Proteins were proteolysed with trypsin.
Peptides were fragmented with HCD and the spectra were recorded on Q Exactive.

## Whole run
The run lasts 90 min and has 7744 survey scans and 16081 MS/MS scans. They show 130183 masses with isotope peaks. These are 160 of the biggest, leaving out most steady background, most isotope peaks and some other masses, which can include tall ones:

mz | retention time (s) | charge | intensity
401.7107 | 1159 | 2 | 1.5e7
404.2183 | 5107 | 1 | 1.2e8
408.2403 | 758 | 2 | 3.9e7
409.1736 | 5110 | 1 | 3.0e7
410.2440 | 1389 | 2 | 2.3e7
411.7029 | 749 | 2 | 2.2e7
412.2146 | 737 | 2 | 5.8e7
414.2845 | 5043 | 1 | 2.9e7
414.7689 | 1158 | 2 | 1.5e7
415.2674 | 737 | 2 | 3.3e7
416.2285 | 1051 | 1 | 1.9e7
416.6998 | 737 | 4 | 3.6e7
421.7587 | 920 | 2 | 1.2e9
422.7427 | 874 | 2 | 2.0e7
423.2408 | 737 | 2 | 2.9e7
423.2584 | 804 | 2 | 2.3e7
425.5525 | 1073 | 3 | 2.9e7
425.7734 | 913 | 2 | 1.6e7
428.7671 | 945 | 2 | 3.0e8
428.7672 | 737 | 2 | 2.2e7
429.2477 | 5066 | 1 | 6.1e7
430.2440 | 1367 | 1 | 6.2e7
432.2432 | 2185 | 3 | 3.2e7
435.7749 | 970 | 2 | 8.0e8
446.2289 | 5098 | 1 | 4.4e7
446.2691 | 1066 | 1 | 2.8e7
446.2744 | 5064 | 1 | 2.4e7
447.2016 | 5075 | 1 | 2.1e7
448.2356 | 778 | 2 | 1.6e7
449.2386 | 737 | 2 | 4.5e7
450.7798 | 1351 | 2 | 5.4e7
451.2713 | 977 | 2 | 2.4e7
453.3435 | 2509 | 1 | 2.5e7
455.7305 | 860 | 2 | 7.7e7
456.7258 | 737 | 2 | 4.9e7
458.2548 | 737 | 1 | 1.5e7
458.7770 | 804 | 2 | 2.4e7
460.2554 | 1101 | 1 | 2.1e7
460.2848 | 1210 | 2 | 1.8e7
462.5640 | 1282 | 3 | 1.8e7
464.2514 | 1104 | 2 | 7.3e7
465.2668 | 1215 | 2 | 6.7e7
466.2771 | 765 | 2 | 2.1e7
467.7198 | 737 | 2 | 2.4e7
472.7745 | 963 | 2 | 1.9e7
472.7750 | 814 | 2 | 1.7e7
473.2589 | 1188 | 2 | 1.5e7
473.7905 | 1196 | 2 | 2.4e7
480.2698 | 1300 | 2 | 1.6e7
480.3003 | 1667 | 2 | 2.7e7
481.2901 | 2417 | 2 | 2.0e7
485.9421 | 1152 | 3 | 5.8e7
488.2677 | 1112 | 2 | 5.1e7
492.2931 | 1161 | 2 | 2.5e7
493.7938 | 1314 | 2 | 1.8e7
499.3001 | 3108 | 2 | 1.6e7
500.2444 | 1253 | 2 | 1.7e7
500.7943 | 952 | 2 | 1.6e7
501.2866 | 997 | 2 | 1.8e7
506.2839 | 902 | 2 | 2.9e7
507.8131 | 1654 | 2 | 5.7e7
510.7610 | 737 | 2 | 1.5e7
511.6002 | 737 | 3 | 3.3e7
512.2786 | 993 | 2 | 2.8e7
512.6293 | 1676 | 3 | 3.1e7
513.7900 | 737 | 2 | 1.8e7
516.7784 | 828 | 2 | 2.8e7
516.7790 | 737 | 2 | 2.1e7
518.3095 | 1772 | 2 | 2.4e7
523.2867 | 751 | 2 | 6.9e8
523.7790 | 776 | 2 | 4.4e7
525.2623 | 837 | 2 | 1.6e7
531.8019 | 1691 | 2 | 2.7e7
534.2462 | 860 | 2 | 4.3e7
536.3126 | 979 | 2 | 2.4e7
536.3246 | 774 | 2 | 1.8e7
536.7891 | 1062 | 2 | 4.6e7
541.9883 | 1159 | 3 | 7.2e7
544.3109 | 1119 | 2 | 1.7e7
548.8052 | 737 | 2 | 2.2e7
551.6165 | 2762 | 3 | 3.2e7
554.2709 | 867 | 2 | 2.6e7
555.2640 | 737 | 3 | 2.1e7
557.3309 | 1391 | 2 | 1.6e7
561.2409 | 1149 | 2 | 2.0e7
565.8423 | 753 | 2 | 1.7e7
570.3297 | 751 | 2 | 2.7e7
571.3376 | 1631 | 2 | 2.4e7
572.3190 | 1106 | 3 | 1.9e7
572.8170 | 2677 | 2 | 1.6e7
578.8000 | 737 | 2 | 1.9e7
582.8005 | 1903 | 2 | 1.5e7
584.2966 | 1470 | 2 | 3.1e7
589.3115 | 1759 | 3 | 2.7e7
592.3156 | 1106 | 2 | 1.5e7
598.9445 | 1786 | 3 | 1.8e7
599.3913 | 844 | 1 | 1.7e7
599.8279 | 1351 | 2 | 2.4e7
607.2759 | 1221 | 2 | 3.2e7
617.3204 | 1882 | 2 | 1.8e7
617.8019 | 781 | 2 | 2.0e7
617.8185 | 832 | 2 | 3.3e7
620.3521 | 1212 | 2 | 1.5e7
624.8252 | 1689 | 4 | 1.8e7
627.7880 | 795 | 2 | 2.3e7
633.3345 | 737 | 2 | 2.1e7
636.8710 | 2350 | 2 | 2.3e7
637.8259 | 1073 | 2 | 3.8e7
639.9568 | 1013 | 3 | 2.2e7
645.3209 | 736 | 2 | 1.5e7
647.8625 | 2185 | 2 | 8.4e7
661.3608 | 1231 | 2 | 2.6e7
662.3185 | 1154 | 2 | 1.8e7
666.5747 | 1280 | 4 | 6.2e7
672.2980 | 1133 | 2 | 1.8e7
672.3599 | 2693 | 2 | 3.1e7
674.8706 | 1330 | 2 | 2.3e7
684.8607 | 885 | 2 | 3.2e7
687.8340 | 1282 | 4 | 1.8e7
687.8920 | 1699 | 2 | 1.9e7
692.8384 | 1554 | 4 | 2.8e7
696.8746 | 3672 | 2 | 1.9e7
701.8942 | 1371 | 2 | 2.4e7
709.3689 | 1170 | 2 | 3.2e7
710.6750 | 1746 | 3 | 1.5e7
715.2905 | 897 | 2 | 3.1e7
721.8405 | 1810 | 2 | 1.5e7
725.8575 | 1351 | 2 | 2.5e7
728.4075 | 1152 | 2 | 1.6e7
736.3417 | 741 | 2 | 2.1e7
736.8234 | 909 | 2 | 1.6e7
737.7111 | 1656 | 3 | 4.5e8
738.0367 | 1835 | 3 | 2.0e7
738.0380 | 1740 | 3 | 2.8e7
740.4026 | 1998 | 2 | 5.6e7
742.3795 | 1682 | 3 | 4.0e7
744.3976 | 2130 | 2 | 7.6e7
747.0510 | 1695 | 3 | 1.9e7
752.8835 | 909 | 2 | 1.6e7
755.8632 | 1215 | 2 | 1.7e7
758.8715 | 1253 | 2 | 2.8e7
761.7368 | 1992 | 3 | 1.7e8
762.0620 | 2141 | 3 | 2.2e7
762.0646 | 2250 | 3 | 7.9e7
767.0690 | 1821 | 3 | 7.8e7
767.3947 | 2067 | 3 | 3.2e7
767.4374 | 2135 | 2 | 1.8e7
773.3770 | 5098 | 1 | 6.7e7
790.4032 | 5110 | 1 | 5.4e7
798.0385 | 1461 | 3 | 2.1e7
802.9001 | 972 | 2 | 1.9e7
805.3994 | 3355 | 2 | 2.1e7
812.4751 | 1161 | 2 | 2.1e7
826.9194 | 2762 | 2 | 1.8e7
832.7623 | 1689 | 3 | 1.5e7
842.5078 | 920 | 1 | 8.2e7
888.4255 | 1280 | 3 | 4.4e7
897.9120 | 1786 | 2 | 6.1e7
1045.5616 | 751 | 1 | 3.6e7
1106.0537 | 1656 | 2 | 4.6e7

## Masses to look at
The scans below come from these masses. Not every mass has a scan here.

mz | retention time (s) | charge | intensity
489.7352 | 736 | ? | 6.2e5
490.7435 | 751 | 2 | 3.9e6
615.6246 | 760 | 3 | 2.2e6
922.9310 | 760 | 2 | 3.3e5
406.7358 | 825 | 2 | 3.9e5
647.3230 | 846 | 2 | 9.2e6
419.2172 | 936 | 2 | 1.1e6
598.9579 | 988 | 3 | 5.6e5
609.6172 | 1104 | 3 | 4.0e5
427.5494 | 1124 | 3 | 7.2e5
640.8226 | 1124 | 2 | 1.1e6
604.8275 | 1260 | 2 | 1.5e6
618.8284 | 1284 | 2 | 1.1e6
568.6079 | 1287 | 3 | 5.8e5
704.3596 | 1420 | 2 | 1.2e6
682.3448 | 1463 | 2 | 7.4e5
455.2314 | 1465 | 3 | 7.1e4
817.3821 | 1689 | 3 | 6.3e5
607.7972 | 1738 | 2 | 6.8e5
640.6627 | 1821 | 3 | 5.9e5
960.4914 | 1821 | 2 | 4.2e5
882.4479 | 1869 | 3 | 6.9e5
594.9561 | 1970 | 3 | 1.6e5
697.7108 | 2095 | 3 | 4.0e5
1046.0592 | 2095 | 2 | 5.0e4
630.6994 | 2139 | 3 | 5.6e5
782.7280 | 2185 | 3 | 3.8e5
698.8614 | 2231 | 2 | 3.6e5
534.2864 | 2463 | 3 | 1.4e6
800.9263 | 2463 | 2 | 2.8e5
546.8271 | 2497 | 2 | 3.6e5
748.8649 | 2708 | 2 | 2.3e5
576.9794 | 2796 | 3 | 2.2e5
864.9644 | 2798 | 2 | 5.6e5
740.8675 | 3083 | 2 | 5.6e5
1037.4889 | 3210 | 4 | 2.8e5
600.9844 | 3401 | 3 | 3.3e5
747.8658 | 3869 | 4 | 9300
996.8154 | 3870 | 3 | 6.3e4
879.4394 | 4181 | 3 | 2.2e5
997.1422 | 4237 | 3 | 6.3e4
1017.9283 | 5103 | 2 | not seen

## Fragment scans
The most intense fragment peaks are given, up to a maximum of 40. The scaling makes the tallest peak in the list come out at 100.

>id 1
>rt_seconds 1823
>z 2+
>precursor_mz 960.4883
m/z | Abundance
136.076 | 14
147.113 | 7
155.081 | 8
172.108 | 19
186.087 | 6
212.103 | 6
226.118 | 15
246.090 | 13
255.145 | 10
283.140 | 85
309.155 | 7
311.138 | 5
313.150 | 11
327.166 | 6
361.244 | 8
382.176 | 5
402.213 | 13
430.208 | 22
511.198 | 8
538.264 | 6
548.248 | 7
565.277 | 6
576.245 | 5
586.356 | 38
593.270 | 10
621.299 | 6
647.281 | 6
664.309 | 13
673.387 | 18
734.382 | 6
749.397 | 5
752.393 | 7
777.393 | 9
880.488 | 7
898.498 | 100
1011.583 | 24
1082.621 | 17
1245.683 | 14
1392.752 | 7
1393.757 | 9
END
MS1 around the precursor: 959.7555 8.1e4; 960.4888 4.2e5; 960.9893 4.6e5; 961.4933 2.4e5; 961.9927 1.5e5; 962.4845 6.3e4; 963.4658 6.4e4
Rank 1: MNPGQFYALPQSPQTLK
Probability correct: 99%
Peaks accounted for: imm. Y (136.076) | y1 (147.113) | internal PG (155.081) | internal GQ (186.087) | internal NP (212.103) | internal PQ (226.118) | b2 (246.090) | internal PGQ (283.140) | internal PQT-H2O (309.155) | internal FY (311.138) | internal PQS (313.150) | internal PQT (327.166) | y3 (361.244) | internal FYA (382.176) | internal PGQF (430.208) | b5-NH3 (511.198) | internal PQSPQ (538.264) | y5 (586.356) | internal PGQFY (593.270) | internal PGQFYA (664.309) | y6 (673.387) | y13-NH3++ (752.393) | y8-H2O (880.488) | y8 (898.498) | y9 (1011.583) | y10 (1082.621) | y11 (1245.683) | y12 (1392.752) | y12 M+1 (1393.757)

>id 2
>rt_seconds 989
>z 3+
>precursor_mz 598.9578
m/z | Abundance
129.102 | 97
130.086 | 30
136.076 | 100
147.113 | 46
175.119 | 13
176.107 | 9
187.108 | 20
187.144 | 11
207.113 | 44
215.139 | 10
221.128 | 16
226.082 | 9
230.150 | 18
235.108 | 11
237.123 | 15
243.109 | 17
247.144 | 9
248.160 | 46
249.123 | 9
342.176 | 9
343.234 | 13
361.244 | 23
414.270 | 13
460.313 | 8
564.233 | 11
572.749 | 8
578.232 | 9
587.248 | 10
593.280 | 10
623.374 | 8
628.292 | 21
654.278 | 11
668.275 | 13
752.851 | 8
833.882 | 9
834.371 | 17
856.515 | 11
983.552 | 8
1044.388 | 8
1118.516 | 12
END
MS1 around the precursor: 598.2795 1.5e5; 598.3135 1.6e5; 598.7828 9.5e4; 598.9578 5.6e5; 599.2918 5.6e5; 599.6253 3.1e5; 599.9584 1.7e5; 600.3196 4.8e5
Rank 1: KYTFHGDC[+57.0215]YYVLTK
Probability correct: 99%
Peaks accounted for: y1-H2O (129.102) | y1-NH3 (130.086) | imm. Y (136.076) | y1 (147.113) | internal LT-CO (187.144) | internal LT (215.139) | internal TF-CO (221.128) | y2-H2O (230.150) | y2 (248.160) | internal TF (249.123) | y3-H2O (343.234) | y3 (361.244) | y4 (460.313) | b9-NH3++ (578.232) | p-NH3+++ (593.280) | y5 (623.374) | y10++ (628.292) | b10++ (668.275) | y13++ (833.882) | y9 (1118.516)

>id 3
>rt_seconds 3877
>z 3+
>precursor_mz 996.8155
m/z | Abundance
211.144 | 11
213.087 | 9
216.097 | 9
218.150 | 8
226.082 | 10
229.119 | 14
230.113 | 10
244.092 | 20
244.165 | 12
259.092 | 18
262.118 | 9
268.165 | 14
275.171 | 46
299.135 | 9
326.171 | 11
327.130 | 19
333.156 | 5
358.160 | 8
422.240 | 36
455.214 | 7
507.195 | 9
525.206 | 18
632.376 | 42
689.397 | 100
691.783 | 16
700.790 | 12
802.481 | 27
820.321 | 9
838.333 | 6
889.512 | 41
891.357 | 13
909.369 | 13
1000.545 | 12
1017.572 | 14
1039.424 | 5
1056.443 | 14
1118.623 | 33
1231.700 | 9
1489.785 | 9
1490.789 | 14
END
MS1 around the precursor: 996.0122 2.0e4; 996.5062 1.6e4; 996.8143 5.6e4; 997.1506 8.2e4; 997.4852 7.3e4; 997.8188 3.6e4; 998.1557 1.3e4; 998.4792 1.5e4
Rank 1: ENGHSPSEAFNETVEELTQSLGPLFGAK
Probability correct: 99%
Peaks accounted for: internal PL (211.144) | a2 (216.097) | y2 (218.150) | b2-H2O (226.082) | internal VE (229.119) | internal TQ (230.113) | b2 (244.092) | internal EE (259.092) | internal FN (262.118) | y5++ (268.165) | y3 (275.171) | internal AFN (333.156) | internal VEE (358.160) | y4 (422.240) | b5-H2O (507.195) | b5 (525.206) | y6 (632.376) | y7 (689.397) | b13-H2O++ (691.783) | b13++ (700.790) | y8 (802.481) | b8-H2O (820.321) | b8 (838.333) | y9 (889.512) | b9-H2O (891.357) | b9 (909.369) | y10-NH3 (1000.545) | y10 (1017.572) | b10 (1056.443) | y11 (1118.623) | y12 (1231.700) | y14 (1489.785) | y14 M+1 (1490.789)

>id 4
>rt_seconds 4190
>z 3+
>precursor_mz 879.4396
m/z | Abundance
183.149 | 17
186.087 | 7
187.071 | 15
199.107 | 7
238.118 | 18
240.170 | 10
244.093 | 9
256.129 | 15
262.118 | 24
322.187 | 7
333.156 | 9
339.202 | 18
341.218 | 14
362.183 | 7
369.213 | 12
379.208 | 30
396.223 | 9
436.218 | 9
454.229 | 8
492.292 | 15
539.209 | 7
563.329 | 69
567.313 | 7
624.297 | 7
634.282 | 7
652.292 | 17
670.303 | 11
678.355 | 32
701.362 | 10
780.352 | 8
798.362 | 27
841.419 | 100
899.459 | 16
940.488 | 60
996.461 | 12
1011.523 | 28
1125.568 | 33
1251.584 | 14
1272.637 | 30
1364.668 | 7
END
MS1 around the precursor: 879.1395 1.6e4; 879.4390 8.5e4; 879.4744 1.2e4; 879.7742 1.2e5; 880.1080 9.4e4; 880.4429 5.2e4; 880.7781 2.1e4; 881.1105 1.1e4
Rank 1: unassigned

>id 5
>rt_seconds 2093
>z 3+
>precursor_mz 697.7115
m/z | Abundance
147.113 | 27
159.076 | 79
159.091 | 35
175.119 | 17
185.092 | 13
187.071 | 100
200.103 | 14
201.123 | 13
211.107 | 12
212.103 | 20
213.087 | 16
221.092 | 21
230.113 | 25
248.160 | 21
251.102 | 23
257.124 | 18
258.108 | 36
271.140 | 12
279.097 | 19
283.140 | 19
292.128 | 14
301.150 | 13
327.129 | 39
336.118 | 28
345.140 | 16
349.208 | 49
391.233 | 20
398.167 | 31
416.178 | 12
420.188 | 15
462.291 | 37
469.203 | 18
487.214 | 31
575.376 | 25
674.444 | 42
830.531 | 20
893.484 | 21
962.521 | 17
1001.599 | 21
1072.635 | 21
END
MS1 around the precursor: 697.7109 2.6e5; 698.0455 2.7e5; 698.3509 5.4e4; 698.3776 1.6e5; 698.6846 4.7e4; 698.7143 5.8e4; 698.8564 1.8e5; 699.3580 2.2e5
Rank 1: DAASAAIYGAQAGNGVVIITTK
Probability correct: 99%
Peaks accounted for: y1 (147.113) | a2 (159.076) | b2 (187.071) | internal AQ (200.103) | internal YG (221.092) | a3 (230.113) | y2 (248.160) | internal GAQ (257.124) | b3 (258.108) | internal AQA (271.140) | internal YGA (292.128) | internal AASA (301.150) | b4-H2O (327.129) | b4 (345.140) | y3 (349.208) | b5-H2O (398.167) | b5 (416.178) | internal YGAQ (420.188) | y4 (462.291) | b6-H2O (469.203) | b6 (487.214) | y5 (575.376) | y6 (674.444) | y8 (830.531) | y10 (1001.599) | y11 (1072.635)

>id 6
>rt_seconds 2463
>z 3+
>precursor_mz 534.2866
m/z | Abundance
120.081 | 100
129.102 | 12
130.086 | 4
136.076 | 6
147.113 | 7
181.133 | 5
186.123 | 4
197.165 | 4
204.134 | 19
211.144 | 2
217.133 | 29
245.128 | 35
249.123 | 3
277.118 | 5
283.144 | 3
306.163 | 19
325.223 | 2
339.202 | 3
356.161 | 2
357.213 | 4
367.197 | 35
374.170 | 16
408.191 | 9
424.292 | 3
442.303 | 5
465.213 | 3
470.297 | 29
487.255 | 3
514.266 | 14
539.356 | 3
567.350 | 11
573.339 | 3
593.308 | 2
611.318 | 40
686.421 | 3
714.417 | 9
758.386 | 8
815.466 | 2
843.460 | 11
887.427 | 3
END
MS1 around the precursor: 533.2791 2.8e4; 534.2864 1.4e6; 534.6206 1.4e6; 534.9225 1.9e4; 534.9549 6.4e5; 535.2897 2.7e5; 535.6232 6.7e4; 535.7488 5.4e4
Rank 1: KVELPFEFPFYGK
Probability correct: 99%
Peaks accounted for: imm. F (120.081) | y1-H2O (129.102) | y1-NH3 (130.086) | imm. Y (136.076) | y1 (147.113) | y2-H2O (186.123) | y2 (204.134) | b2-NH3 (211.144) | internal PF-CO (217.133) | internal PF (245.128) | y4-NH3++ (249.123) | internal FE (277.118) | y5++ (306.163) | b3-H2O (339.202) | internal PFE-H2O (356.161) | b3 (357.213) | y3 (367.197) | internal PFE (374.170) | internal PFY (408.191) | a4 (442.303) | internal PFYG (465.213) | b4 (470.297) | b8-NH3++ (487.255) | y4 (514.266) | a5 (539.356) | b5 (567.350) | y5 (611.318) | a6 (686.421) | b6 (714.417) | y6 (758.386) | a7 (815.466) | b7 (843.460) | y7 (887.427)

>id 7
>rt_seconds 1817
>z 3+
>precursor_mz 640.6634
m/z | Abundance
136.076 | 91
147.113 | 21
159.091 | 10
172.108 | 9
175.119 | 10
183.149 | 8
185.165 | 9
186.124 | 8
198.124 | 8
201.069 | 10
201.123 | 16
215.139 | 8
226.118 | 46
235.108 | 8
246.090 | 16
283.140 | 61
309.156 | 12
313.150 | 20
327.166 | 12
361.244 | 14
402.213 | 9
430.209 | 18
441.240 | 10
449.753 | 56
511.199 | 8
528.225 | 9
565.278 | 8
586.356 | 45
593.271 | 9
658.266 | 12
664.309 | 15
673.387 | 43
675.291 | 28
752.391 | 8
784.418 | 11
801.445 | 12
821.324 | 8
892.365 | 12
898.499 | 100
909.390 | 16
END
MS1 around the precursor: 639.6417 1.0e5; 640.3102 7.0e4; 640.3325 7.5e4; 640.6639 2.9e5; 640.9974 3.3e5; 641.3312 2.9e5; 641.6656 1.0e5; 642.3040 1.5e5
The same neutral mass as scan 1, in a different charge state and at about the same time. Recurring here: scan 1's b2, y1, y3, y5, y6 and y8.
Rank 1: MNPGQFYALPQSPQTLK
Probability correct: 99%
Peaks accounted for: imm. Y (136.076) | y1 (147.113) | internal PQ-CO (198.124) | internal TL (215.139) | internal PQ (226.118) | internal YA (235.108) | b2 (246.090) | internal PGQ (283.140) | internal PQT-H2O (309.156) | internal PQS (313.150) | internal PQT (327.166) | y3 (361.244) | internal PGQF (430.209) | y8-NH3++ (441.240) | y8++ (449.753) | b5-NH3 (511.199) | b5 (528.225) | y5 (586.356) | internal PGQFY (593.271) | b6-NH3 (658.266) | internal PGQFYA (664.309) | y6 (673.387) | b6 (675.291) | y13-NH3++ (752.391) | y7-NH3 (784.418) | y7 (801.445) | b7-NH3 (821.324) | b8-NH3 (892.365) | y8 (898.499) | b8 (909.390)

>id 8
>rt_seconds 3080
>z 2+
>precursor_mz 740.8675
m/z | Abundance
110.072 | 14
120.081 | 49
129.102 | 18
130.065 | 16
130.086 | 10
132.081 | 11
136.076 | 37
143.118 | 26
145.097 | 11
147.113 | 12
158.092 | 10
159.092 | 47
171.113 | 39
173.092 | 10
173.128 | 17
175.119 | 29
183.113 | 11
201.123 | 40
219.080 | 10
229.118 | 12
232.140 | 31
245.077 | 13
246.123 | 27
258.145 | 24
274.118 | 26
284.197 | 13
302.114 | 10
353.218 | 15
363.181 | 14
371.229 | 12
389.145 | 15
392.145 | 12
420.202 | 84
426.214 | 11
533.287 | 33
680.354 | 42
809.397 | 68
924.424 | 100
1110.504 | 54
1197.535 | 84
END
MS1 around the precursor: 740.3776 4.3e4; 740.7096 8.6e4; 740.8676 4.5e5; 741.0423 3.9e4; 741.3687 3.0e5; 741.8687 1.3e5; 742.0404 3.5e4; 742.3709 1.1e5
Rank 1: LGISWDEFIGMGR
Probability correct: 99%
Peaks accounted for: imm. F (120.081) | a2 (143.118) | y1-NH3 (158.092) | imm. W (159.092) | b2 (171.113) | internal IS-CO (173.128) | y1 (175.119) | internal IS-H2O (183.113) | internal IS (201.123) | y2 (232.140) | internal DE (245.077) | internal SW-CO (246.123) | internal GIS (258.145) | internal SW (274.118) | b3 (284.197) | internal WD (302.114) | b4-H2O (353.218) | y3 (363.181) | b4 (371.229) | internal SWD (389.145) | internal DEF (392.145) | y4 (420.202) | y5 (533.287) | y6 (680.354) | y7 (809.397) | y8 (924.424) | y9 (1110.504) | y10 (1197.535)

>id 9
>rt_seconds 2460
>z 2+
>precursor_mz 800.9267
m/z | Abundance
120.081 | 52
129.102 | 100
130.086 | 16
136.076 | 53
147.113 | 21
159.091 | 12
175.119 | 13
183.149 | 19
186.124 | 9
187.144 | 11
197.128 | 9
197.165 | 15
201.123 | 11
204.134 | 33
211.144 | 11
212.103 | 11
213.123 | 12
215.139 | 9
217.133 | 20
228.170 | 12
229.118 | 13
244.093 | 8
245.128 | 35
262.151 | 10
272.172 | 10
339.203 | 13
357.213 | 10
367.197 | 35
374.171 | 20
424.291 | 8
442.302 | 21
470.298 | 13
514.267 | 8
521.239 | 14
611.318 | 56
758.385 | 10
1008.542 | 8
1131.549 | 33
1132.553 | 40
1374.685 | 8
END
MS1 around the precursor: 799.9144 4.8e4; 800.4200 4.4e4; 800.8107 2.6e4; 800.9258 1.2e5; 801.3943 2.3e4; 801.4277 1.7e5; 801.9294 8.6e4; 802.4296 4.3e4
The same neutral mass as scan 6, at another charge and at about the same time. Recurring here: that scan's b3, b4, y1, y2, y3, y4, y5 and y6.
Rank 1: KVELPFEFPFYGK
Probability correct: 99%
Peaks accounted for: imm. F (120.081) | y1-H2O (129.102) | y1-NH3 (130.086) | imm. Y (136.076) | y1 (147.113) | y2-H2O (186.124) | internal VE-CO (201.123) | y2 (204.134) | b2-NH3 (211.144) | internal PF-CO (217.133) | b2 (228.170) | internal VE (229.118) | internal PF (245.128) | b3-H2O (339.203) | b3 (357.213) | y3 (367.197) | internal PFE (374.171) | a4 (442.302) | b4 (470.298) | y4 (514.267) | internal PFEF (521.239) | y5 (611.318) | y6 (758.385) | y9 (1131.549) | y9 M+1 (1132.553)

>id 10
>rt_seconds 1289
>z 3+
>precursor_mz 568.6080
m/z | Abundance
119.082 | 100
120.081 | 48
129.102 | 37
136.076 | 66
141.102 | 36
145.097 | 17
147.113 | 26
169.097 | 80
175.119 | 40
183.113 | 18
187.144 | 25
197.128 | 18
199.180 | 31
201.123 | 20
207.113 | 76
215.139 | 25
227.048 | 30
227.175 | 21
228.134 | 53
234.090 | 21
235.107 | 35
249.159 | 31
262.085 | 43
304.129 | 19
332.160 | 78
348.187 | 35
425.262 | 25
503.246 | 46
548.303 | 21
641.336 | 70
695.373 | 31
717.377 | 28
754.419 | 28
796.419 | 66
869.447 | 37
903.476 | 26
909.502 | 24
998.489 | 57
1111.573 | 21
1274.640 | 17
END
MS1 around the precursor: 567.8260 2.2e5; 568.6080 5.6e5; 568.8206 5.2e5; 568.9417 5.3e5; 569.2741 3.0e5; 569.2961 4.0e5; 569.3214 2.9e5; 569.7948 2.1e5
Rank 1: TC[+57.0215]PAYIEDISEIHR
Probability correct: 99%
Peaks accounted for: imm. Y (136.076) | y1 (175.119) | a2 (234.090) | b2 (262.085) | internal PAY (332.160) | y3 (425.262) | y5 (641.336) | y6 (754.419) | y7 (869.447) | y8 (998.489) | y9 (1111.573) | y10 (1274.640)

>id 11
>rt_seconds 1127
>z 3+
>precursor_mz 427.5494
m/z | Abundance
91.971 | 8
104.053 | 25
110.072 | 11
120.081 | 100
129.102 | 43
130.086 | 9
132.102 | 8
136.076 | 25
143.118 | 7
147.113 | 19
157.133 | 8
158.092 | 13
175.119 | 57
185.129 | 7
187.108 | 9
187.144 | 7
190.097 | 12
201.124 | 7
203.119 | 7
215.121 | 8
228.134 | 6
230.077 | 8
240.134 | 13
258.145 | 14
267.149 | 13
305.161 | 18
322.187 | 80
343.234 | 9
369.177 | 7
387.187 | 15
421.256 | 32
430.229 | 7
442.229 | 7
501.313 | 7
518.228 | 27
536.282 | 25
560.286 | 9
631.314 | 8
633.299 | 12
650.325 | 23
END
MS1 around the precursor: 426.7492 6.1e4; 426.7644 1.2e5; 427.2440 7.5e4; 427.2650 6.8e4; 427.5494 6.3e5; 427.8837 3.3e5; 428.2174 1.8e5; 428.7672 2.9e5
Rank 1: KEEMLNDVFR
Probability correct: 99%
Peaks accounted for: imm. M (104.053) | imm. F (120.081) | y1-NH3 (158.092) | y1 (175.119) | internal LN (228.134) | internal ND (230.077) | b2-H2O (240.134) | b2 (258.145) | y2-NH3 (305.161) | y2 (322.187) | b3-H2O (369.177) | b3 (387.187) | y3 (421.256) | internal LNDV (442.229) | b4 (518.228) | y4 (536.282) | b5 (631.314) | y5-NH3 (633.299) | y5 (650.325)

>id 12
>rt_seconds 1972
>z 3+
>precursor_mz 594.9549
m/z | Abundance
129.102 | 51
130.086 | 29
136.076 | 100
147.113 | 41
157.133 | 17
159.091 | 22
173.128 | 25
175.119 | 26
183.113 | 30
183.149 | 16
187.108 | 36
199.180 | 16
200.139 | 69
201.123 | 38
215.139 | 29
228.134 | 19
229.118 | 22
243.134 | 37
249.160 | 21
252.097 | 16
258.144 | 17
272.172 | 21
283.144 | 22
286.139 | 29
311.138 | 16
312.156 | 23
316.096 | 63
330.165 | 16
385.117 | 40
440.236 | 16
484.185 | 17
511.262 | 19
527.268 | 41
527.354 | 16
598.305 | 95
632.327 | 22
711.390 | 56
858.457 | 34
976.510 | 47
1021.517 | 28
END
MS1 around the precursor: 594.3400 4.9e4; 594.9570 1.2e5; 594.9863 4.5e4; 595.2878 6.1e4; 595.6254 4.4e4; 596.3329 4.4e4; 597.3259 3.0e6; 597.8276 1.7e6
Rank 1: EGM[+15.9949]SVLEYFIASHGAR
Probability correct: 99%
Peaks accounted for: imm. Y (136.076) | y1 (175.119) | b3-H2O (316.096) | y4 (440.236) | y9++ (511.262) | y5 (527.268) | y6 (598.305) | y11++ (632.327) | y7 (711.390) | y8 (858.457) | y9 (1021.517)

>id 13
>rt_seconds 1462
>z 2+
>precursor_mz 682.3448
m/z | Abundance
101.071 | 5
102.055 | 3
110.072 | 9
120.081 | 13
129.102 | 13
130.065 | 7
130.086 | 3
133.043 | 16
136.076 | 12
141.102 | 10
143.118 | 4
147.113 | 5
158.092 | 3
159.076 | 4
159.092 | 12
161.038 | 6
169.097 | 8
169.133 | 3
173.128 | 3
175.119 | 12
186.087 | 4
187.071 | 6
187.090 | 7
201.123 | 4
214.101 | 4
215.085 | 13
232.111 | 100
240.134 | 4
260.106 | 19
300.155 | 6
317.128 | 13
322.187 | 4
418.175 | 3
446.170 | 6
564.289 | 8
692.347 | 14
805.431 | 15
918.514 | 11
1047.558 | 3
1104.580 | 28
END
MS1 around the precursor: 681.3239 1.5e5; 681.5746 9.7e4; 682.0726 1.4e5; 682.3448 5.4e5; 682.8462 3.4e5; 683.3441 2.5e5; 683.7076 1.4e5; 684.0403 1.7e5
Rank 1: C[+57.0215]VGELLQNQFR
Probability correct: 99%
Peaks accounted for: imm. Q (101.071) | imm. E (102.055) | imm. F (120.081) | a1 (133.043) | y1-NH3 (158.092) | internal GE-CO (159.076) | y1 (175.119) | internal GE (187.071) | a2 (232.111) | b2 (260.106) | internal GEL (300.155) | b3 (317.128) | y2 (322.187) | a4 (418.175) | b4 (446.170) | y4 (564.289) | y5 (692.347) | y6 (805.431) | y7 (918.514) | y8 (1047.558) | y9 (1104.580)

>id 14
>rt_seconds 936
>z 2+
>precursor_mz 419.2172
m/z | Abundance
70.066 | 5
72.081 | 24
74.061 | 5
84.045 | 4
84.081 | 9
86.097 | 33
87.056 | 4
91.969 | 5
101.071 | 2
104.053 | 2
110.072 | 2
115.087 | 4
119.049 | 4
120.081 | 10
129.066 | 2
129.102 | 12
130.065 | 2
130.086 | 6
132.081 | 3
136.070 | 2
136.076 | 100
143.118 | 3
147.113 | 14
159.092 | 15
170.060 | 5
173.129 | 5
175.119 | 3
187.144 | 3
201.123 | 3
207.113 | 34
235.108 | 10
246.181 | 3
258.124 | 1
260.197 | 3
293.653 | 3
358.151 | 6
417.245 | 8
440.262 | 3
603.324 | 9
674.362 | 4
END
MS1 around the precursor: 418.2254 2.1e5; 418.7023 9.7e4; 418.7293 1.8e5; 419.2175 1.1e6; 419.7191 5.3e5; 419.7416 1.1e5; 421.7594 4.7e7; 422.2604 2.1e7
Rank 1: YAWGNVK
Probability correct: 99%
Peaks accounted for: imm. V (72.081) | imm. K-NH3 (84.081) | imm. N (87.056) | y1-H2O (129.102) | y1-NH3 (130.086) | imm. Y (136.076) | y1 (147.113) | imm. W (159.092) | a2 (207.113) | b2 (235.108) | y2 (246.181) | internal AW (258.124) | y5-NH3++ (293.653) | internal WGN (358.151) | y4 (417.245) | y5 (603.324) | y6 (674.362)

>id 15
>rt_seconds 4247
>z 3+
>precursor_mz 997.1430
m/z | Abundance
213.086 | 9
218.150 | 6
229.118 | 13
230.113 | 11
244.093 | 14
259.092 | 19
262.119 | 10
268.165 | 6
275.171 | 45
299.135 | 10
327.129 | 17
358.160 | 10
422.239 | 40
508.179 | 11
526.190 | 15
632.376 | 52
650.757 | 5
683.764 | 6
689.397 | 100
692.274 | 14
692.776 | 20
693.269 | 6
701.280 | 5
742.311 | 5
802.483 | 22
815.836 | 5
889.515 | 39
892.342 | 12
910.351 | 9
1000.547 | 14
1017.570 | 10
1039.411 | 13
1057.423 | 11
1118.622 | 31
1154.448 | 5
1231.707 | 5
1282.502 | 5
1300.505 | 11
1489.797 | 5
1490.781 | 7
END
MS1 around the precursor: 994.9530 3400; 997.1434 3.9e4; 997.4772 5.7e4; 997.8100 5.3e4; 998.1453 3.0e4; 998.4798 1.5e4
Compared with scan 3, the neutral mass is about 0.98 Da heavier. Shared peaks include that scan's y6, y7, y8, y9, y10, y11, y12 and y14. Moved by the same mass, divided by the ion's charge: scan 3's b5 to 526.190, b9 to 910.351, b10 to 1057.423, b13++ to 701.280.
Rank 1: EN[+0.9840]GHSPSEAFNETVEELTQSLGPLFGAK
Probability correct: 75%
Peaks accounted for: y2 (218.150) | internal VE (229.118) | internal TQ (230.113) | internal NE (244.093) | internal EE (259.092) | internal FN (262.119) | y5++ (268.165) | y3 (275.171) | internal VEE (358.160) | y4 (422.239) | b5-H2O (508.179) | b5 (526.190) | y6 (632.376) | b12++ (650.757) | y7 (689.397) | b13++ (701.280) | y8 (802.483) | y9 (889.515) | b9-H2O (892.342) | b9 (910.351) | y10-NH3 (1000.547) | y10 (1017.570) | b10-H2O (1039.411) | b10 (1057.423) | y11 (1118.622) | b11-NH3 (1154.448) | y12 (1231.707) | b12-H2O (1282.502) | b12 (1300.505) | y14 (1489.797)

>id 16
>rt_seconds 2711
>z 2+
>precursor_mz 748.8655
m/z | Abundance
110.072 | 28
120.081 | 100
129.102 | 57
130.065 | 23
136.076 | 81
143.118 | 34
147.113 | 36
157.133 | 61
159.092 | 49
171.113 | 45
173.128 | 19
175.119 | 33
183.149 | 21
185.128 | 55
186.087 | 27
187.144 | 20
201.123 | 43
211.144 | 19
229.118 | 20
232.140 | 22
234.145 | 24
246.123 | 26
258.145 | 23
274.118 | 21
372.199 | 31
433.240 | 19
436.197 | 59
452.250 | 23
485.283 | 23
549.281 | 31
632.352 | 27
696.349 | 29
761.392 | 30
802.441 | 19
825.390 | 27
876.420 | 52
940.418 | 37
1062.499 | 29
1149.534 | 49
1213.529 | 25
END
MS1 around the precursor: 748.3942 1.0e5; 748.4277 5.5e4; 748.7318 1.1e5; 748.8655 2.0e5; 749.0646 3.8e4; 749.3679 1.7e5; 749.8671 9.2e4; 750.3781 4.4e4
Against scan 8, the neutral mass is about 16.00 Da heavier. The peaks in common include that scan's b2, y1 and y2. Moved by the same mass: that scan's y4 to 436.197, y5 to 549.281, y6 to 696.349, y7 to 825.390, y8 to 940.418.
Rank 1: LGISWDEFIGM[+15.9949]GR
Probability correct: 99%
Peaks accounted for: imm. F (120.081) | a2 (143.118) | imm. W (159.092) | b2 (171.113) | y1 (175.119) | y2 (232.140) | internal GIS (258.145) | y4-CH4SO (372.199) | y4 (436.197) | y5-CH4SO (485.283) | y5 (549.281) | y6-CH4SO (632.352) | y6 (696.349) | y7-CH4SO (761.392) | y7 (825.390) | y8-CH4SO (876.420) | y8 (940.418) | y9-CH4SO (1062.499) | y10-CH4SO (1149.534) | y10 (1213.529)

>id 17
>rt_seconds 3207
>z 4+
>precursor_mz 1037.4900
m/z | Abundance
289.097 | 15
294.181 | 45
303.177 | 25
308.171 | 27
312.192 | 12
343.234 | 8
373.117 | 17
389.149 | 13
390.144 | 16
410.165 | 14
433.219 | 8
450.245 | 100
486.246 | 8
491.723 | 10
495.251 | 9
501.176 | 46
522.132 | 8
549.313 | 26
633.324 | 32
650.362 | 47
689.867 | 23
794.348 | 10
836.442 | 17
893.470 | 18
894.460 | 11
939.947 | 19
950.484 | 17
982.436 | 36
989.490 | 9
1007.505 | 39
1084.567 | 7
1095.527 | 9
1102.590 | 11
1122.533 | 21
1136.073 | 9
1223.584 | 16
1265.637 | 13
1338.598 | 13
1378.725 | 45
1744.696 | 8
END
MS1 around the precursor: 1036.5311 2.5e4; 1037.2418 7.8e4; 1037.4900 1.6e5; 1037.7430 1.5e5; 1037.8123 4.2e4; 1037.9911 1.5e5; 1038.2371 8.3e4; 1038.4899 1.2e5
Rank 1: GHILSGWHTIYLPDC[+57.0215]QPLTVLC[+57.0215]DMDTDGGGWTVFQR as its M+1 isotope
Probability correct: 99%
Peaks accounted for: internal C[+57.0215]Q (289.097) | internal PLT-H2O (294.181) | y2 (303.177) | b3 (308.171) | internal PLT (312.192) | internal PDC[+57.0215] (373.117) | internal LC[+57.0215]D (389.149) | y3-NH3 (433.219) | y3 (450.245) | b9-H2O++ (486.246) | b9++ (495.251) | internal PDC[+57.0215]Q (501.176) | internal C[+57.0215]DMD (522.132) | y4 (549.313) | b11++ (633.324) | y5 (650.362) | b12++ (689.867) | y6 (836.442) | y7 (893.470) | b16++ (939.947) | y8 (950.484) | b9 (989.490) | y9 (1007.505) | b10-H2O (1084.567) | y10 (1122.533) | b20-H2O++ (1136.073) | y11 (1223.584) | b11 (1265.637) | y12 (1338.598) | b12 (1378.725) | y15 (1744.696)

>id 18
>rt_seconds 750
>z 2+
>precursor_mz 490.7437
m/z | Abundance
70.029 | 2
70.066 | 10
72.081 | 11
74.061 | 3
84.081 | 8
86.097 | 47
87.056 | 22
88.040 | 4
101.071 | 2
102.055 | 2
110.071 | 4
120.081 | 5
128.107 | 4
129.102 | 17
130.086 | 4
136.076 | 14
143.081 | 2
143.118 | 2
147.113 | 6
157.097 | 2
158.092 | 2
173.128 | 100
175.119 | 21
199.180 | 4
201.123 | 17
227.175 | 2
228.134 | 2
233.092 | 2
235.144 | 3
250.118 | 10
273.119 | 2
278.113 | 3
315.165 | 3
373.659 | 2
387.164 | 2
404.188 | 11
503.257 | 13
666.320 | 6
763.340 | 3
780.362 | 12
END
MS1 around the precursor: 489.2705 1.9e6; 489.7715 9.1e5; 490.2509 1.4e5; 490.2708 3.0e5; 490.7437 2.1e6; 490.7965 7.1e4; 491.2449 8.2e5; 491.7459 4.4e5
Rank 1: SLNYVNDR
Probability correct: 99%
Peaks accounted for: imm. V (72.081) | imm. L/I (86.097) | imm. N (87.056) | imm. D (88.040) | imm. Y (136.076) | y1-NH3 (158.092) | a2 (173.128) | y1 (175.119) | b2 (201.123) | internal LN (228.134) | internal NY-CO (250.118) | y2-NH3 (273.119) | internal NY (278.113) | b3 (315.165) | y3-NH3 (387.164) | y3 (404.188) | y4 (503.257) | y5 (666.320) | y6-NH3 (763.340) | y6 (780.362)

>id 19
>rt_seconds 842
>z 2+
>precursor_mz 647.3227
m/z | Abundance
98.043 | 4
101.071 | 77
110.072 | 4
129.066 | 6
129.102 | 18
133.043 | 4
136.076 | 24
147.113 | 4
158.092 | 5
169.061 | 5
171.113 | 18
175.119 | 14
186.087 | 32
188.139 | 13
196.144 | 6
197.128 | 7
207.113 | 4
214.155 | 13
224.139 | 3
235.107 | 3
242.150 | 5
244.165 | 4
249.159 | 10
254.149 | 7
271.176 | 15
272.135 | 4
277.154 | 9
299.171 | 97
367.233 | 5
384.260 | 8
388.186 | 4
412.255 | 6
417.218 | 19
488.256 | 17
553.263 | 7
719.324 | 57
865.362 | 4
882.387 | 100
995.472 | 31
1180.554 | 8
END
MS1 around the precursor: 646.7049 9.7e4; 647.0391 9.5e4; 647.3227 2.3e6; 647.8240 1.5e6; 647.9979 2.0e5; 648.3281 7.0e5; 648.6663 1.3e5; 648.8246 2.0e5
Rank 1: IGQIYAC[+57.0215]AGANR
Probability correct: 50%
Runners-up: IGQLYAC[+57.0215]AGANR - 50%
Peaks accounted for under the best match: imm. Q (101.071) | internal AG (129.066) | imm. C(cam) (133.043) | imm. Y (136.076) | y1-NH3 (158.092) | b2 (171.113) | y1 (175.119) | internal GQ (186.087) | internal YA-CO (207.113) | internal QI-CO (214.155) | internal YA (235.107) | internal QI (242.150) | internal IY-CO (249.159) | a3 (271.176) | y2-NH3 (272.135) | internal IY (277.154) | b3 (299.171) | a4 (384.260) | b4 (412.255) | y4 (417.218) | y5 (488.256) | y7 (719.324) | y8-NH3 (865.362) | y8 (882.387) | y9 (995.472) | y11 (1180.554)

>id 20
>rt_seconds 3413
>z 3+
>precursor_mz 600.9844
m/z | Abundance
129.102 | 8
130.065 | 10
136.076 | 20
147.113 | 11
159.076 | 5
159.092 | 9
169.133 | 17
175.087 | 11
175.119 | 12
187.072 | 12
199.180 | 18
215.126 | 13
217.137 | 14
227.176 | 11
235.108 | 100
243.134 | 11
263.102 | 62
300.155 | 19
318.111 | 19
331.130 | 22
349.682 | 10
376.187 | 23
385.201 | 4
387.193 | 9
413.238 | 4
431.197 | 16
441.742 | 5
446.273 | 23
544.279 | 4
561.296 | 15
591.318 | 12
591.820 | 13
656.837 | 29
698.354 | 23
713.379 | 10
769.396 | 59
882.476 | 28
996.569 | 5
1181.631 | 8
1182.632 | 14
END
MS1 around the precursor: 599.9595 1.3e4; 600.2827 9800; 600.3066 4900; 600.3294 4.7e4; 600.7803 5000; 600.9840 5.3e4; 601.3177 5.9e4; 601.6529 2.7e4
Rank 1: DFILMGELIASDALHR
Probability correct: 75%
Peaks accounted for: internal AS (159.076) | y1 (175.119) | internal GE (187.072) | internal IL-CO (199.180) | internal IL (227.176) | a2 (235.108) | internal EL (243.134) | b2 (263.102) | internal GEL (300.155) | internal MGE (318.111) | y6++ (349.682) | b3 (376.187) | y7++ (385.201) | internal GELI (413.238) | internal LMGE (431.197) | y8++ (441.742) | y11++ (591.318) | y11++ M+1 (591.820) | y12++ (656.837) | y6 (698.354) | y13++ (713.379) | y7 (769.396) | y8 (882.476) | y11 (1181.631)

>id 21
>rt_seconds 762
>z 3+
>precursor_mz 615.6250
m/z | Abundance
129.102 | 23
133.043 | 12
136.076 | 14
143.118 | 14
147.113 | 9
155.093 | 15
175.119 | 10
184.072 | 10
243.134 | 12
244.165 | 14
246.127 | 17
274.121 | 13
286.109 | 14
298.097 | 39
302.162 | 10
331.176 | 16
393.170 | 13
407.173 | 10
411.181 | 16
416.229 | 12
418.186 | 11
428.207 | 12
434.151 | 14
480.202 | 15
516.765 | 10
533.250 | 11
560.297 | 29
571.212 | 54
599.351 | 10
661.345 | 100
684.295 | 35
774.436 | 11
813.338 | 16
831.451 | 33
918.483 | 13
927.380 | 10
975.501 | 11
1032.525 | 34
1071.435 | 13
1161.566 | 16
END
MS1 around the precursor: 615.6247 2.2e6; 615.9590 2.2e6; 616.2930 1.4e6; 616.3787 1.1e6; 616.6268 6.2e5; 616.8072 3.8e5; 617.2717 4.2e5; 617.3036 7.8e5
Rank 1: HC[+57.0215]LC[+57.0215]LEGGSGITC[+57.0215]RPK
Probability correct: 99%
Peaks accounted for: y1-H2O (129.102) | imm. C(cam) (133.043) | y1 (147.113) | internal LE (243.134) | y2 (244.165) | internal C[+57.0215]L-CO (246.127) | internal C[+57.0215]L (274.121) | b4++ (286.109) | b2 (298.097) | y5++ (331.176) | b3-H2O (393.170) | b6++ (407.173) | b3 (411.181) | y7++ (416.229) | internal TC[+57.0215]R (418.186) | internal C[+57.0215]LC[+57.0215] (434.151) | y10++ (516.765) | y4 (560.297) | b4 (571.212) | y5 (661.345) | b5 (684.295) | y6 (774.436) | b6 (813.338) | y7 (831.451) | y8 (918.483) | b8 (927.380) | y9 (975.501) | y10 (1032.525) | b10 (1071.435) | y11 (1161.566)

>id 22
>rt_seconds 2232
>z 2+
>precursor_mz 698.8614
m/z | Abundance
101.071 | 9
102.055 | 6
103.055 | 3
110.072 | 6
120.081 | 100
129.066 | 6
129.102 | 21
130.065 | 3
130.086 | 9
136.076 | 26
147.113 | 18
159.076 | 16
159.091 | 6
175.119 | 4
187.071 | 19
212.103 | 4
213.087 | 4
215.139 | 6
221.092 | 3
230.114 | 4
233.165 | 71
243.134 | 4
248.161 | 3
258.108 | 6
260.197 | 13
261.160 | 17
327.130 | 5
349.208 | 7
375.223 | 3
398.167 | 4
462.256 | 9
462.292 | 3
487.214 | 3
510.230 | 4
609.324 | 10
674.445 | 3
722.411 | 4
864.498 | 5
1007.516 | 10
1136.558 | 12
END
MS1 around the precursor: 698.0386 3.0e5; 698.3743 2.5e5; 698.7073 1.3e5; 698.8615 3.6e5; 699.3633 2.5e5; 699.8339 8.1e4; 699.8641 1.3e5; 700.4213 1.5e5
Rank 1: FLEGNNLFSDLK
Probability correct: 99%
Peaks accounted for: imm. E (102.055) | imm. F (120.081) | y1-H2O (129.102) | y1-NH3 (130.086) | y1 (147.113) | internal EG-CO (159.076) | internal EG (187.071) | internal LE-CO (215.139) | a2 (233.165) | internal LE (243.134) | y2 (260.197) | b2 (261.160) | y3 (375.223) | y4 (462.256) | y5 (609.324) | y6 (722.411) | y9 (1007.516) | y10 (1136.558)

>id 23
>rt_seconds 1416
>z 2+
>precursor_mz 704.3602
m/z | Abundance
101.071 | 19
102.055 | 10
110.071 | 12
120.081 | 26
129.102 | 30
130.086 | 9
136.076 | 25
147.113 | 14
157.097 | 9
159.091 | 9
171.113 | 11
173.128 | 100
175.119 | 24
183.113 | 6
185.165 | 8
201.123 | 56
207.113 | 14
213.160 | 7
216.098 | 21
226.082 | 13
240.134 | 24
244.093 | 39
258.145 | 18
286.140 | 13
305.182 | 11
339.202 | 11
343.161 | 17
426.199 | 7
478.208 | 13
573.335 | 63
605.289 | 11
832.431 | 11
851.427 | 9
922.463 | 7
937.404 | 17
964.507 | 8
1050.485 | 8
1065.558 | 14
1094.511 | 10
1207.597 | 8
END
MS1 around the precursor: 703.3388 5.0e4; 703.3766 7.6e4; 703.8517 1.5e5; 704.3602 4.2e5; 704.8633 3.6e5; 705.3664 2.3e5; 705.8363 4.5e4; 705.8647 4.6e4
Rank 1: TVLGDAFVNADGTK
Probability correct: 99%
Peaks accounted for: imm. F (120.081) | y1-H2O (129.102) | y1-NH3 (130.086) | y1 (147.113) | a2 (173.128) | b2-H2O (183.113) | b2 (201.123) | internal GDA (244.093) | internal LGD (286.140) | y3 (305.182) | y6 (605.289) | y8 (851.427) | y9 (922.463) | y11 (1094.511) | y12 (1207.597)

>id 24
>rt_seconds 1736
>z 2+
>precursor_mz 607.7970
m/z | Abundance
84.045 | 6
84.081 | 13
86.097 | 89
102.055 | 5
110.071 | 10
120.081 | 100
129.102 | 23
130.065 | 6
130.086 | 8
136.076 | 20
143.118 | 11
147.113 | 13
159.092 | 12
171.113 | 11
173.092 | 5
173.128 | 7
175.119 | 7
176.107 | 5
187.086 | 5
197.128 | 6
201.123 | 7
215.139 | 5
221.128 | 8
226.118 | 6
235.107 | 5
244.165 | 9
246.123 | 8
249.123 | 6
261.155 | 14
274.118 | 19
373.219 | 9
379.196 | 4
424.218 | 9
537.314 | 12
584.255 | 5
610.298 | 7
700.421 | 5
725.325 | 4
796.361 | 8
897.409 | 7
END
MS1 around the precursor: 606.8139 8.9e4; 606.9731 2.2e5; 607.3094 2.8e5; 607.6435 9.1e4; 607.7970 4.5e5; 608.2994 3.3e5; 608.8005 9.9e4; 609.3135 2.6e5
Rank 1: LGFTADWYNK
Probability correct: 99%
Peaks accounted for: imm. K-NH3 (84.081) | imm. L/I (86.097) | imm. F (120.081) | y1-H2O (129.102) | y1-NH3 (130.086) | imm. Y (136.076) | a2 (143.118) | y1 (147.113) | imm. W (159.092) | b2 (171.113) | internal TA (173.092) | internal FT-CO (221.128) | internal FT (249.123) | y2 (261.155) | y3 (424.218) | y4 (610.298) | y5 (725.325) | y6 (796.361) | y7 (897.409)

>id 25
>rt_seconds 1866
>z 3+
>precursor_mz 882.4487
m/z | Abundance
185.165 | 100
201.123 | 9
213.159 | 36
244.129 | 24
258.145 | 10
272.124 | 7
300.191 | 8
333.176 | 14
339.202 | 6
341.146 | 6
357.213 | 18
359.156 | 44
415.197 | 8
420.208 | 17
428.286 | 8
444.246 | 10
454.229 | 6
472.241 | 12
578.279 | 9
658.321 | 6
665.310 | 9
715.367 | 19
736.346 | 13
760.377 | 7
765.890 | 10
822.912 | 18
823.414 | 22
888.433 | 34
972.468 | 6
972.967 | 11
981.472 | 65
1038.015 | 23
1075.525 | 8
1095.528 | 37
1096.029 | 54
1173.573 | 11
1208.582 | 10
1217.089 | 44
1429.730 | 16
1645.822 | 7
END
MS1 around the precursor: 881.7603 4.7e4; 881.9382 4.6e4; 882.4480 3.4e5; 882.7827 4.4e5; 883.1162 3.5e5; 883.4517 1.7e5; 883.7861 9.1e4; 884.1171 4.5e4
Rank 1: LVSGVDIWMNTPTRPLEASGTSGEK
Probability correct: 99%
Peaks accounted for: a2 (185.165) | b2 (213.159) | internal VSG (244.129) | y2-H2O (258.145) | internal GVD (272.124) | b3 (300.191) | y3 (333.176) | b4-H2O (339.202) | b4 (357.213) | internal SGVD (359.156) | internal DIW (415.197) | y4 (420.208) | y6 (578.279) | y13-NH3++ (658.321) | y7 (665.310) | y14++ (715.367) | y8 (736.346) | y15++ (765.890) | y16++ (822.912) | y16++ M+1 (823.414) | y17++ (888.433) | y18-H2O++ (972.468) | y18-NH3++ (972.967) | y18++ (981.472) | y19++ (1038.015) | y11 (1075.525) | y20++ (1095.528) | y20++ M+1 (1096.029) | y22++ (1173.573) | y23-NH3++ (1208.582) | y23++ (1217.089) | y14 (1429.730)

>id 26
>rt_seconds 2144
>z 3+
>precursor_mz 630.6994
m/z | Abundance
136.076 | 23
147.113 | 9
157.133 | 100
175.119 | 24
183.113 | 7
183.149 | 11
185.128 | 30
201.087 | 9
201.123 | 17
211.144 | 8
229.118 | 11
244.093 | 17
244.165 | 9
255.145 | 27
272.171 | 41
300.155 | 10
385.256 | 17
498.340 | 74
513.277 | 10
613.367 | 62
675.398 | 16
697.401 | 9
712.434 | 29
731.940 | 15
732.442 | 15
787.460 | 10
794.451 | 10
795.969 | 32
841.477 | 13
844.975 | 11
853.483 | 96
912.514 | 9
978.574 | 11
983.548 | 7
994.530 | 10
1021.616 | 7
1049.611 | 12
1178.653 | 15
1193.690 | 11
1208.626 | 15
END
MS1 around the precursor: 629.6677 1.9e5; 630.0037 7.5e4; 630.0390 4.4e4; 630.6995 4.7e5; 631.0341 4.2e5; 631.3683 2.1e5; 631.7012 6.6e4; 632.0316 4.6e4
Rank 1: AIN[+0.9840]QIRPLAAEVDIIPR
Probability correct: 50%
Runners-up: AIN[+0.9840]QIRPLAAEVDLIPR - 50%
Peaks accounted for under the best match: a2 (157.133) | y1 (175.119) | internal PL-CO (183.149) | b2 (185.128) | internal AE (201.087) | internal IN[+0.9840]-CO (201.123) | internal PL (211.144) | internal IN[+0.9840] (229.118) | internal N[+0.9840]Q (244.093) | y2-NH3 (255.145) | y2 (272.171) | b3 (300.155) | y3 (385.256) | y4 (498.340) | internal N[+0.9840]QIR (513.277) | y5 (613.367) | y12++ (675.398) | b6 (697.401) | y6 (712.434) | y13++ (731.940) | y13++ M+1 (732.442) | y14-NH3++ (787.460) | b7 (794.451) | y14++ (795.969) | y7 (841.477) | y15-NH3++ (844.975) | y15++ (853.483) | y8 (912.514) | b9 (978.574) | y9 (983.548) | a10 (1021.616) | b10 (1049.611) | b11 (1178.653) | y11 (1193.690)

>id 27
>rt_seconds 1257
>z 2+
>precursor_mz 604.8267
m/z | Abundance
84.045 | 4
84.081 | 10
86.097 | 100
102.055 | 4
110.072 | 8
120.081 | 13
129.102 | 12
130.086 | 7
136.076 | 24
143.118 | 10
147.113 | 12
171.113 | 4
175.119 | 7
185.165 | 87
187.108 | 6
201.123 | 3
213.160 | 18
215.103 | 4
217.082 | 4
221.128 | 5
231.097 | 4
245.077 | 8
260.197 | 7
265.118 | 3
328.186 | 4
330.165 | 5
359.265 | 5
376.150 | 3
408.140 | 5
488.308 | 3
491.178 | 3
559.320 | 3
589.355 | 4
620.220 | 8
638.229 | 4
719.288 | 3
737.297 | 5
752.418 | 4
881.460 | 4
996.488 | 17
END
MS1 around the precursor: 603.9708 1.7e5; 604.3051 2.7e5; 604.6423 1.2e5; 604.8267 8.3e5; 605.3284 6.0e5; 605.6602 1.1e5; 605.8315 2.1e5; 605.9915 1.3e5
Rank 1: LVDEYTEVIK
Probability correct: 99%
Peaks accounted for: imm. E-H2O (84.045) | imm. K-NH3 (84.081) | imm. L/I (86.097) | imm. E (102.055) | y1-H2O (129.102) | y1-NH3 (130.086) | imm. Y (136.076) | y1 (147.113) | a2 (185.165) | internal VD-CO (187.108) | b2 (213.160) | internal VD (215.103) | internal DE-CO (217.082) | internal TE (231.097) | internal DE (245.077) | y2 (260.197) | internal YT (265.118) | b3 (328.186) | internal TEV (330.165) | y3 (359.265) | internal DEY (408.140) | y4 (488.308) | y5 (589.355) | y6 (752.418) | y7 (881.460) | y8 (996.488)

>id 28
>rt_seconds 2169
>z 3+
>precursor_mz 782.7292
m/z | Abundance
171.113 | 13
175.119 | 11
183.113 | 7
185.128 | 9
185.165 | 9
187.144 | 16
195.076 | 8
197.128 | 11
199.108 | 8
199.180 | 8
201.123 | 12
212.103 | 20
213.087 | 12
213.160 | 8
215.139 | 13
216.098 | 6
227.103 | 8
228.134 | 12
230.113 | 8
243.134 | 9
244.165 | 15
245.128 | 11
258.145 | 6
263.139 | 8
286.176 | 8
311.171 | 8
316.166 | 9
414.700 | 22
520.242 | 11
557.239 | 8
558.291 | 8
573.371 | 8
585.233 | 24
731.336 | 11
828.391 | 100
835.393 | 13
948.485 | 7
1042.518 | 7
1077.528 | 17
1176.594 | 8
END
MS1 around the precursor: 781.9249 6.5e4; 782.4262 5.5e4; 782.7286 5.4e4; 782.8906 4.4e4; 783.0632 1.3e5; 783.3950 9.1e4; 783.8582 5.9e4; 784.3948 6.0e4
Rank 1: KEDFPFALEVQTLPPTC[+57.0215]EPK
Probability correct: 99%
Peaks accounted for: internal PT-CO (171.113) | internal AL (185.128) | internal TL-CO (187.144) | internal TL-H2O (197.128) | internal PT (199.108) | internal QT-H2O (212.103) | internal TL (215.139) | internal EP (227.103) | internal VQ (228.134) | internal QT (230.113) | internal LE (243.134) | y2 (244.165) | internal FP (245.128) | b2 (258.145) | internal PFA (316.166) | y7++ (414.700) | b4 (520.242) | internal PFALE (558.291) | internal PPTC[+57.0215]E (585.233) | y6 (731.336) | y7 (828.391) | b7 (835.393) | b8 (948.485) | y9 (1042.518) | b9 (1077.528) | b10 (1176.594)

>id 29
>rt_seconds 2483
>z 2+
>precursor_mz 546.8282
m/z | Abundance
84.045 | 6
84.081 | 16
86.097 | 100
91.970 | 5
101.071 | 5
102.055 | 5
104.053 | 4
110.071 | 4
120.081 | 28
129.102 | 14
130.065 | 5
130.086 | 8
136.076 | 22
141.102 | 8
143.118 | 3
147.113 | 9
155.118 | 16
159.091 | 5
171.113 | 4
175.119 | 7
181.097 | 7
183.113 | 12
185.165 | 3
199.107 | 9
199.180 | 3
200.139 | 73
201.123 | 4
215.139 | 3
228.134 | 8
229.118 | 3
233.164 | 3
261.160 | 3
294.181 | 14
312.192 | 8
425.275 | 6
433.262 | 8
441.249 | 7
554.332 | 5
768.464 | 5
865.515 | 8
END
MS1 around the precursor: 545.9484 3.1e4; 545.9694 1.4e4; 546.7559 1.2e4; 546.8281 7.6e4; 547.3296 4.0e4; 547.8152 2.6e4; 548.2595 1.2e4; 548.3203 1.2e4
Rank 1: NIPTILFFK
Probability correct: 50%
Runners-up: NIPTLLFFK - 50%
Peaks accounted for under the best match: imm. K-NH3 (84.081) | imm. L/I (86.097) | imm. F (120.081) | y1-H2O (129.102) | y1-NH3 (130.086) | y1 (147.113) | internal PT-CO (171.113) | internal PT-H2O (181.097) | internal PT (199.107) | a2 (200.139) | internal TI (215.139) | b2 (228.134) | internal LF-CO (233.164) | internal LF (261.160) | y2 (294.181) | internal IPT (312.192) | internal IPTI (425.275) | y7++ (433.262) | y3 (441.249) | y4 (554.332) | y6 (768.464) | y7 (865.515)

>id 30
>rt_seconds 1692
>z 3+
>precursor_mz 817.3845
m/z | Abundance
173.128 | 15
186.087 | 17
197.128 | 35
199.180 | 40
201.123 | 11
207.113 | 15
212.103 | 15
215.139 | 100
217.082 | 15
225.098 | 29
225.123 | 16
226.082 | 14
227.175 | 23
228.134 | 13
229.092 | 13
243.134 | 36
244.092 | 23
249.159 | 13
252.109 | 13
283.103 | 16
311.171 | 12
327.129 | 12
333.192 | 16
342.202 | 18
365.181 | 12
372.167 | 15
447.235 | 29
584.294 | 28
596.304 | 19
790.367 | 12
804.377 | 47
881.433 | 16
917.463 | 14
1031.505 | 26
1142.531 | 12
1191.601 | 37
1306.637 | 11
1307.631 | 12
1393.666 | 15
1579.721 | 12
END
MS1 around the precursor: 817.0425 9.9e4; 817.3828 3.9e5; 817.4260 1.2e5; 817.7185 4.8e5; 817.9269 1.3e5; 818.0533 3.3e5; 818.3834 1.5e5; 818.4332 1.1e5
Rank 1: no confident match

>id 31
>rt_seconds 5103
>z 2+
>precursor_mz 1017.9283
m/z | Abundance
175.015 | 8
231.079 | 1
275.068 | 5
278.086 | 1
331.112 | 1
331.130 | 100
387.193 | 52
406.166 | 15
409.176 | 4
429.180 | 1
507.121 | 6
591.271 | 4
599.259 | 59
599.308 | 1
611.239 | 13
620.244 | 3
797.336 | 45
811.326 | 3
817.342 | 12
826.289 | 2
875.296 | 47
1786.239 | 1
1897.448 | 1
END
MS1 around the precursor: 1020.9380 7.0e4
Rank 1: no reliable match

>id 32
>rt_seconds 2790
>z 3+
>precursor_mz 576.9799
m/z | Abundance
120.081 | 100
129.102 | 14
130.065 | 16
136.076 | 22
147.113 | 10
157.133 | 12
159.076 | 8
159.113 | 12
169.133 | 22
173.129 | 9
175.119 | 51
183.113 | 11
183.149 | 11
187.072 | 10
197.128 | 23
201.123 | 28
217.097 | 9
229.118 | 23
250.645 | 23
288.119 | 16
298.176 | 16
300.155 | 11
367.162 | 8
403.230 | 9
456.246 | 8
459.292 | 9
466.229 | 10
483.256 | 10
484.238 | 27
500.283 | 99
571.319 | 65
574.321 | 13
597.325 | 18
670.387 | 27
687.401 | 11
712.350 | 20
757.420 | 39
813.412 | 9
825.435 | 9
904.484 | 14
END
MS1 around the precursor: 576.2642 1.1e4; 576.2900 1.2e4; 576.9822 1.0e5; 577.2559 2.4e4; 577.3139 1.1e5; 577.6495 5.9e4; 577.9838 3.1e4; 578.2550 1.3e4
Rank 1: IDPVTGEIFSVAPLDR
Probability correct: 99%
Peaks accounted for: imm. F (120.081) | internal TG (159.076) | internal PV-CO (169.133) | y1 (175.119) | internal GE (187.072) | internal PV (197.128) | a2 (201.123) | b2 (229.118) | y4++ (250.645) | internal TGE (288.119) | a3 (298.176) | internal GEI (300.155) | y3 (403.230) | y4-NH3 (483.256) | internal PVTGE (484.238) | y4 (500.283) | y5 (571.319) | internal PVTGEI (597.325) | y6 (670.387) | b7 (712.350) | y7 (757.420) | b8 (825.435) | y8 (904.484)

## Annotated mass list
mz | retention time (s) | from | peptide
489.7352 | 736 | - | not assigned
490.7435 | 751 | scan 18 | SLNYVNDR
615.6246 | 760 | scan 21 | HC[+57.0215]LC[+57.0215]LEGGSGITC[+57.0215]RPK
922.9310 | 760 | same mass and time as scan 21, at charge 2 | HC[+57.0215]LC[+57.0215]LEGGSGITC[+57.0215]RPK
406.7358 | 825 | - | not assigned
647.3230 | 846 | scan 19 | IGQIYAC[+57.0215]AGANR (I or L uncertain)
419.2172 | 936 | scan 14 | YAWGNVK
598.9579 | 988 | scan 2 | KYTFHGDC[+57.0215]YYVLTK
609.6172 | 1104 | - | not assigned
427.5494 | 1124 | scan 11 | KEEMLNDVFR
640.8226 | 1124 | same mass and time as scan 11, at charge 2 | KEEMLNDVFR
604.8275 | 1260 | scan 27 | LVDEYTEVIK
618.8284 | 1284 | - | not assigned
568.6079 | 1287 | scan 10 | TC[+57.0215]PAYIEDISEIHR
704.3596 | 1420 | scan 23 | TVLGDAFVNADGTK
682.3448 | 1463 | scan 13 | C[+57.0215]VGELLQNQFR
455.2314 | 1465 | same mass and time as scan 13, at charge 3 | C[+57.0215]VGELLQNQFR
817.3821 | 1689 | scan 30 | not assigned
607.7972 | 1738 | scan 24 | LGFTADWYNK
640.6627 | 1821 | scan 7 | MNPGQFYALPQSPQTLK
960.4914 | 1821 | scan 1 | MNPGQFYALPQSPQTLK
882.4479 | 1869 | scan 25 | LVSGVDIWMNTPTRPLEASGTSGEK
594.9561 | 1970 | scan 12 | EGM[+15.9949]SVLEYFIASHGAR
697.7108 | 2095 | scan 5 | DAASAAIYGAQAGNGVVIITTK
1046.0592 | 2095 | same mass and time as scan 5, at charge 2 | DAASAAIYGAQAGNGVVIITTK
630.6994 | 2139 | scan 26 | AIN[+0.9840]QIRPLAAEVDIIPR (I or L uncertain)
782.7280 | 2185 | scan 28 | KEDFPFALEVQTLPPTC[+57.0215]EPK
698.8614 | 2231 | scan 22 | FLEGNNLFSDLK
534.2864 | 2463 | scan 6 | KVELPFEFPFYGK
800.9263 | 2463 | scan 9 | KVELPFEFPFYGK
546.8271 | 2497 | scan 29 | NIPTILFFK (I or L uncertain)
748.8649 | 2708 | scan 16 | LGISWDEFIGM[+15.9949]GR
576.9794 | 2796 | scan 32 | IDPVTGEIFSVAPLDR
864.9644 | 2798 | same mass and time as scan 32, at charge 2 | IDPVTGEIFSVAPLDR
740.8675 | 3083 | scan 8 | LGISWDEFIGMGR
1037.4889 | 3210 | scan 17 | GHILSGWHTIYLPDC[+57.0215]QPLTVLC[+57.0215]DMDTDGGGWTVFQR as its M+1 isotope
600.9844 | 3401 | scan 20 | DFILMGELIASDALHR (uncertain)
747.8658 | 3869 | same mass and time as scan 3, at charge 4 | ENGHSPSEAFNETVEELTQSLGPLFGAK
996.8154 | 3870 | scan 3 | ENGHSPSEAFNETVEELTQSLGPLFGAK
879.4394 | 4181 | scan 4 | not assigned
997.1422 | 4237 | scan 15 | EN[+0.9840]GHSPSEAFNETVEELTQSLGPLFGAK (uncertain)
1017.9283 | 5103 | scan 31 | not assigned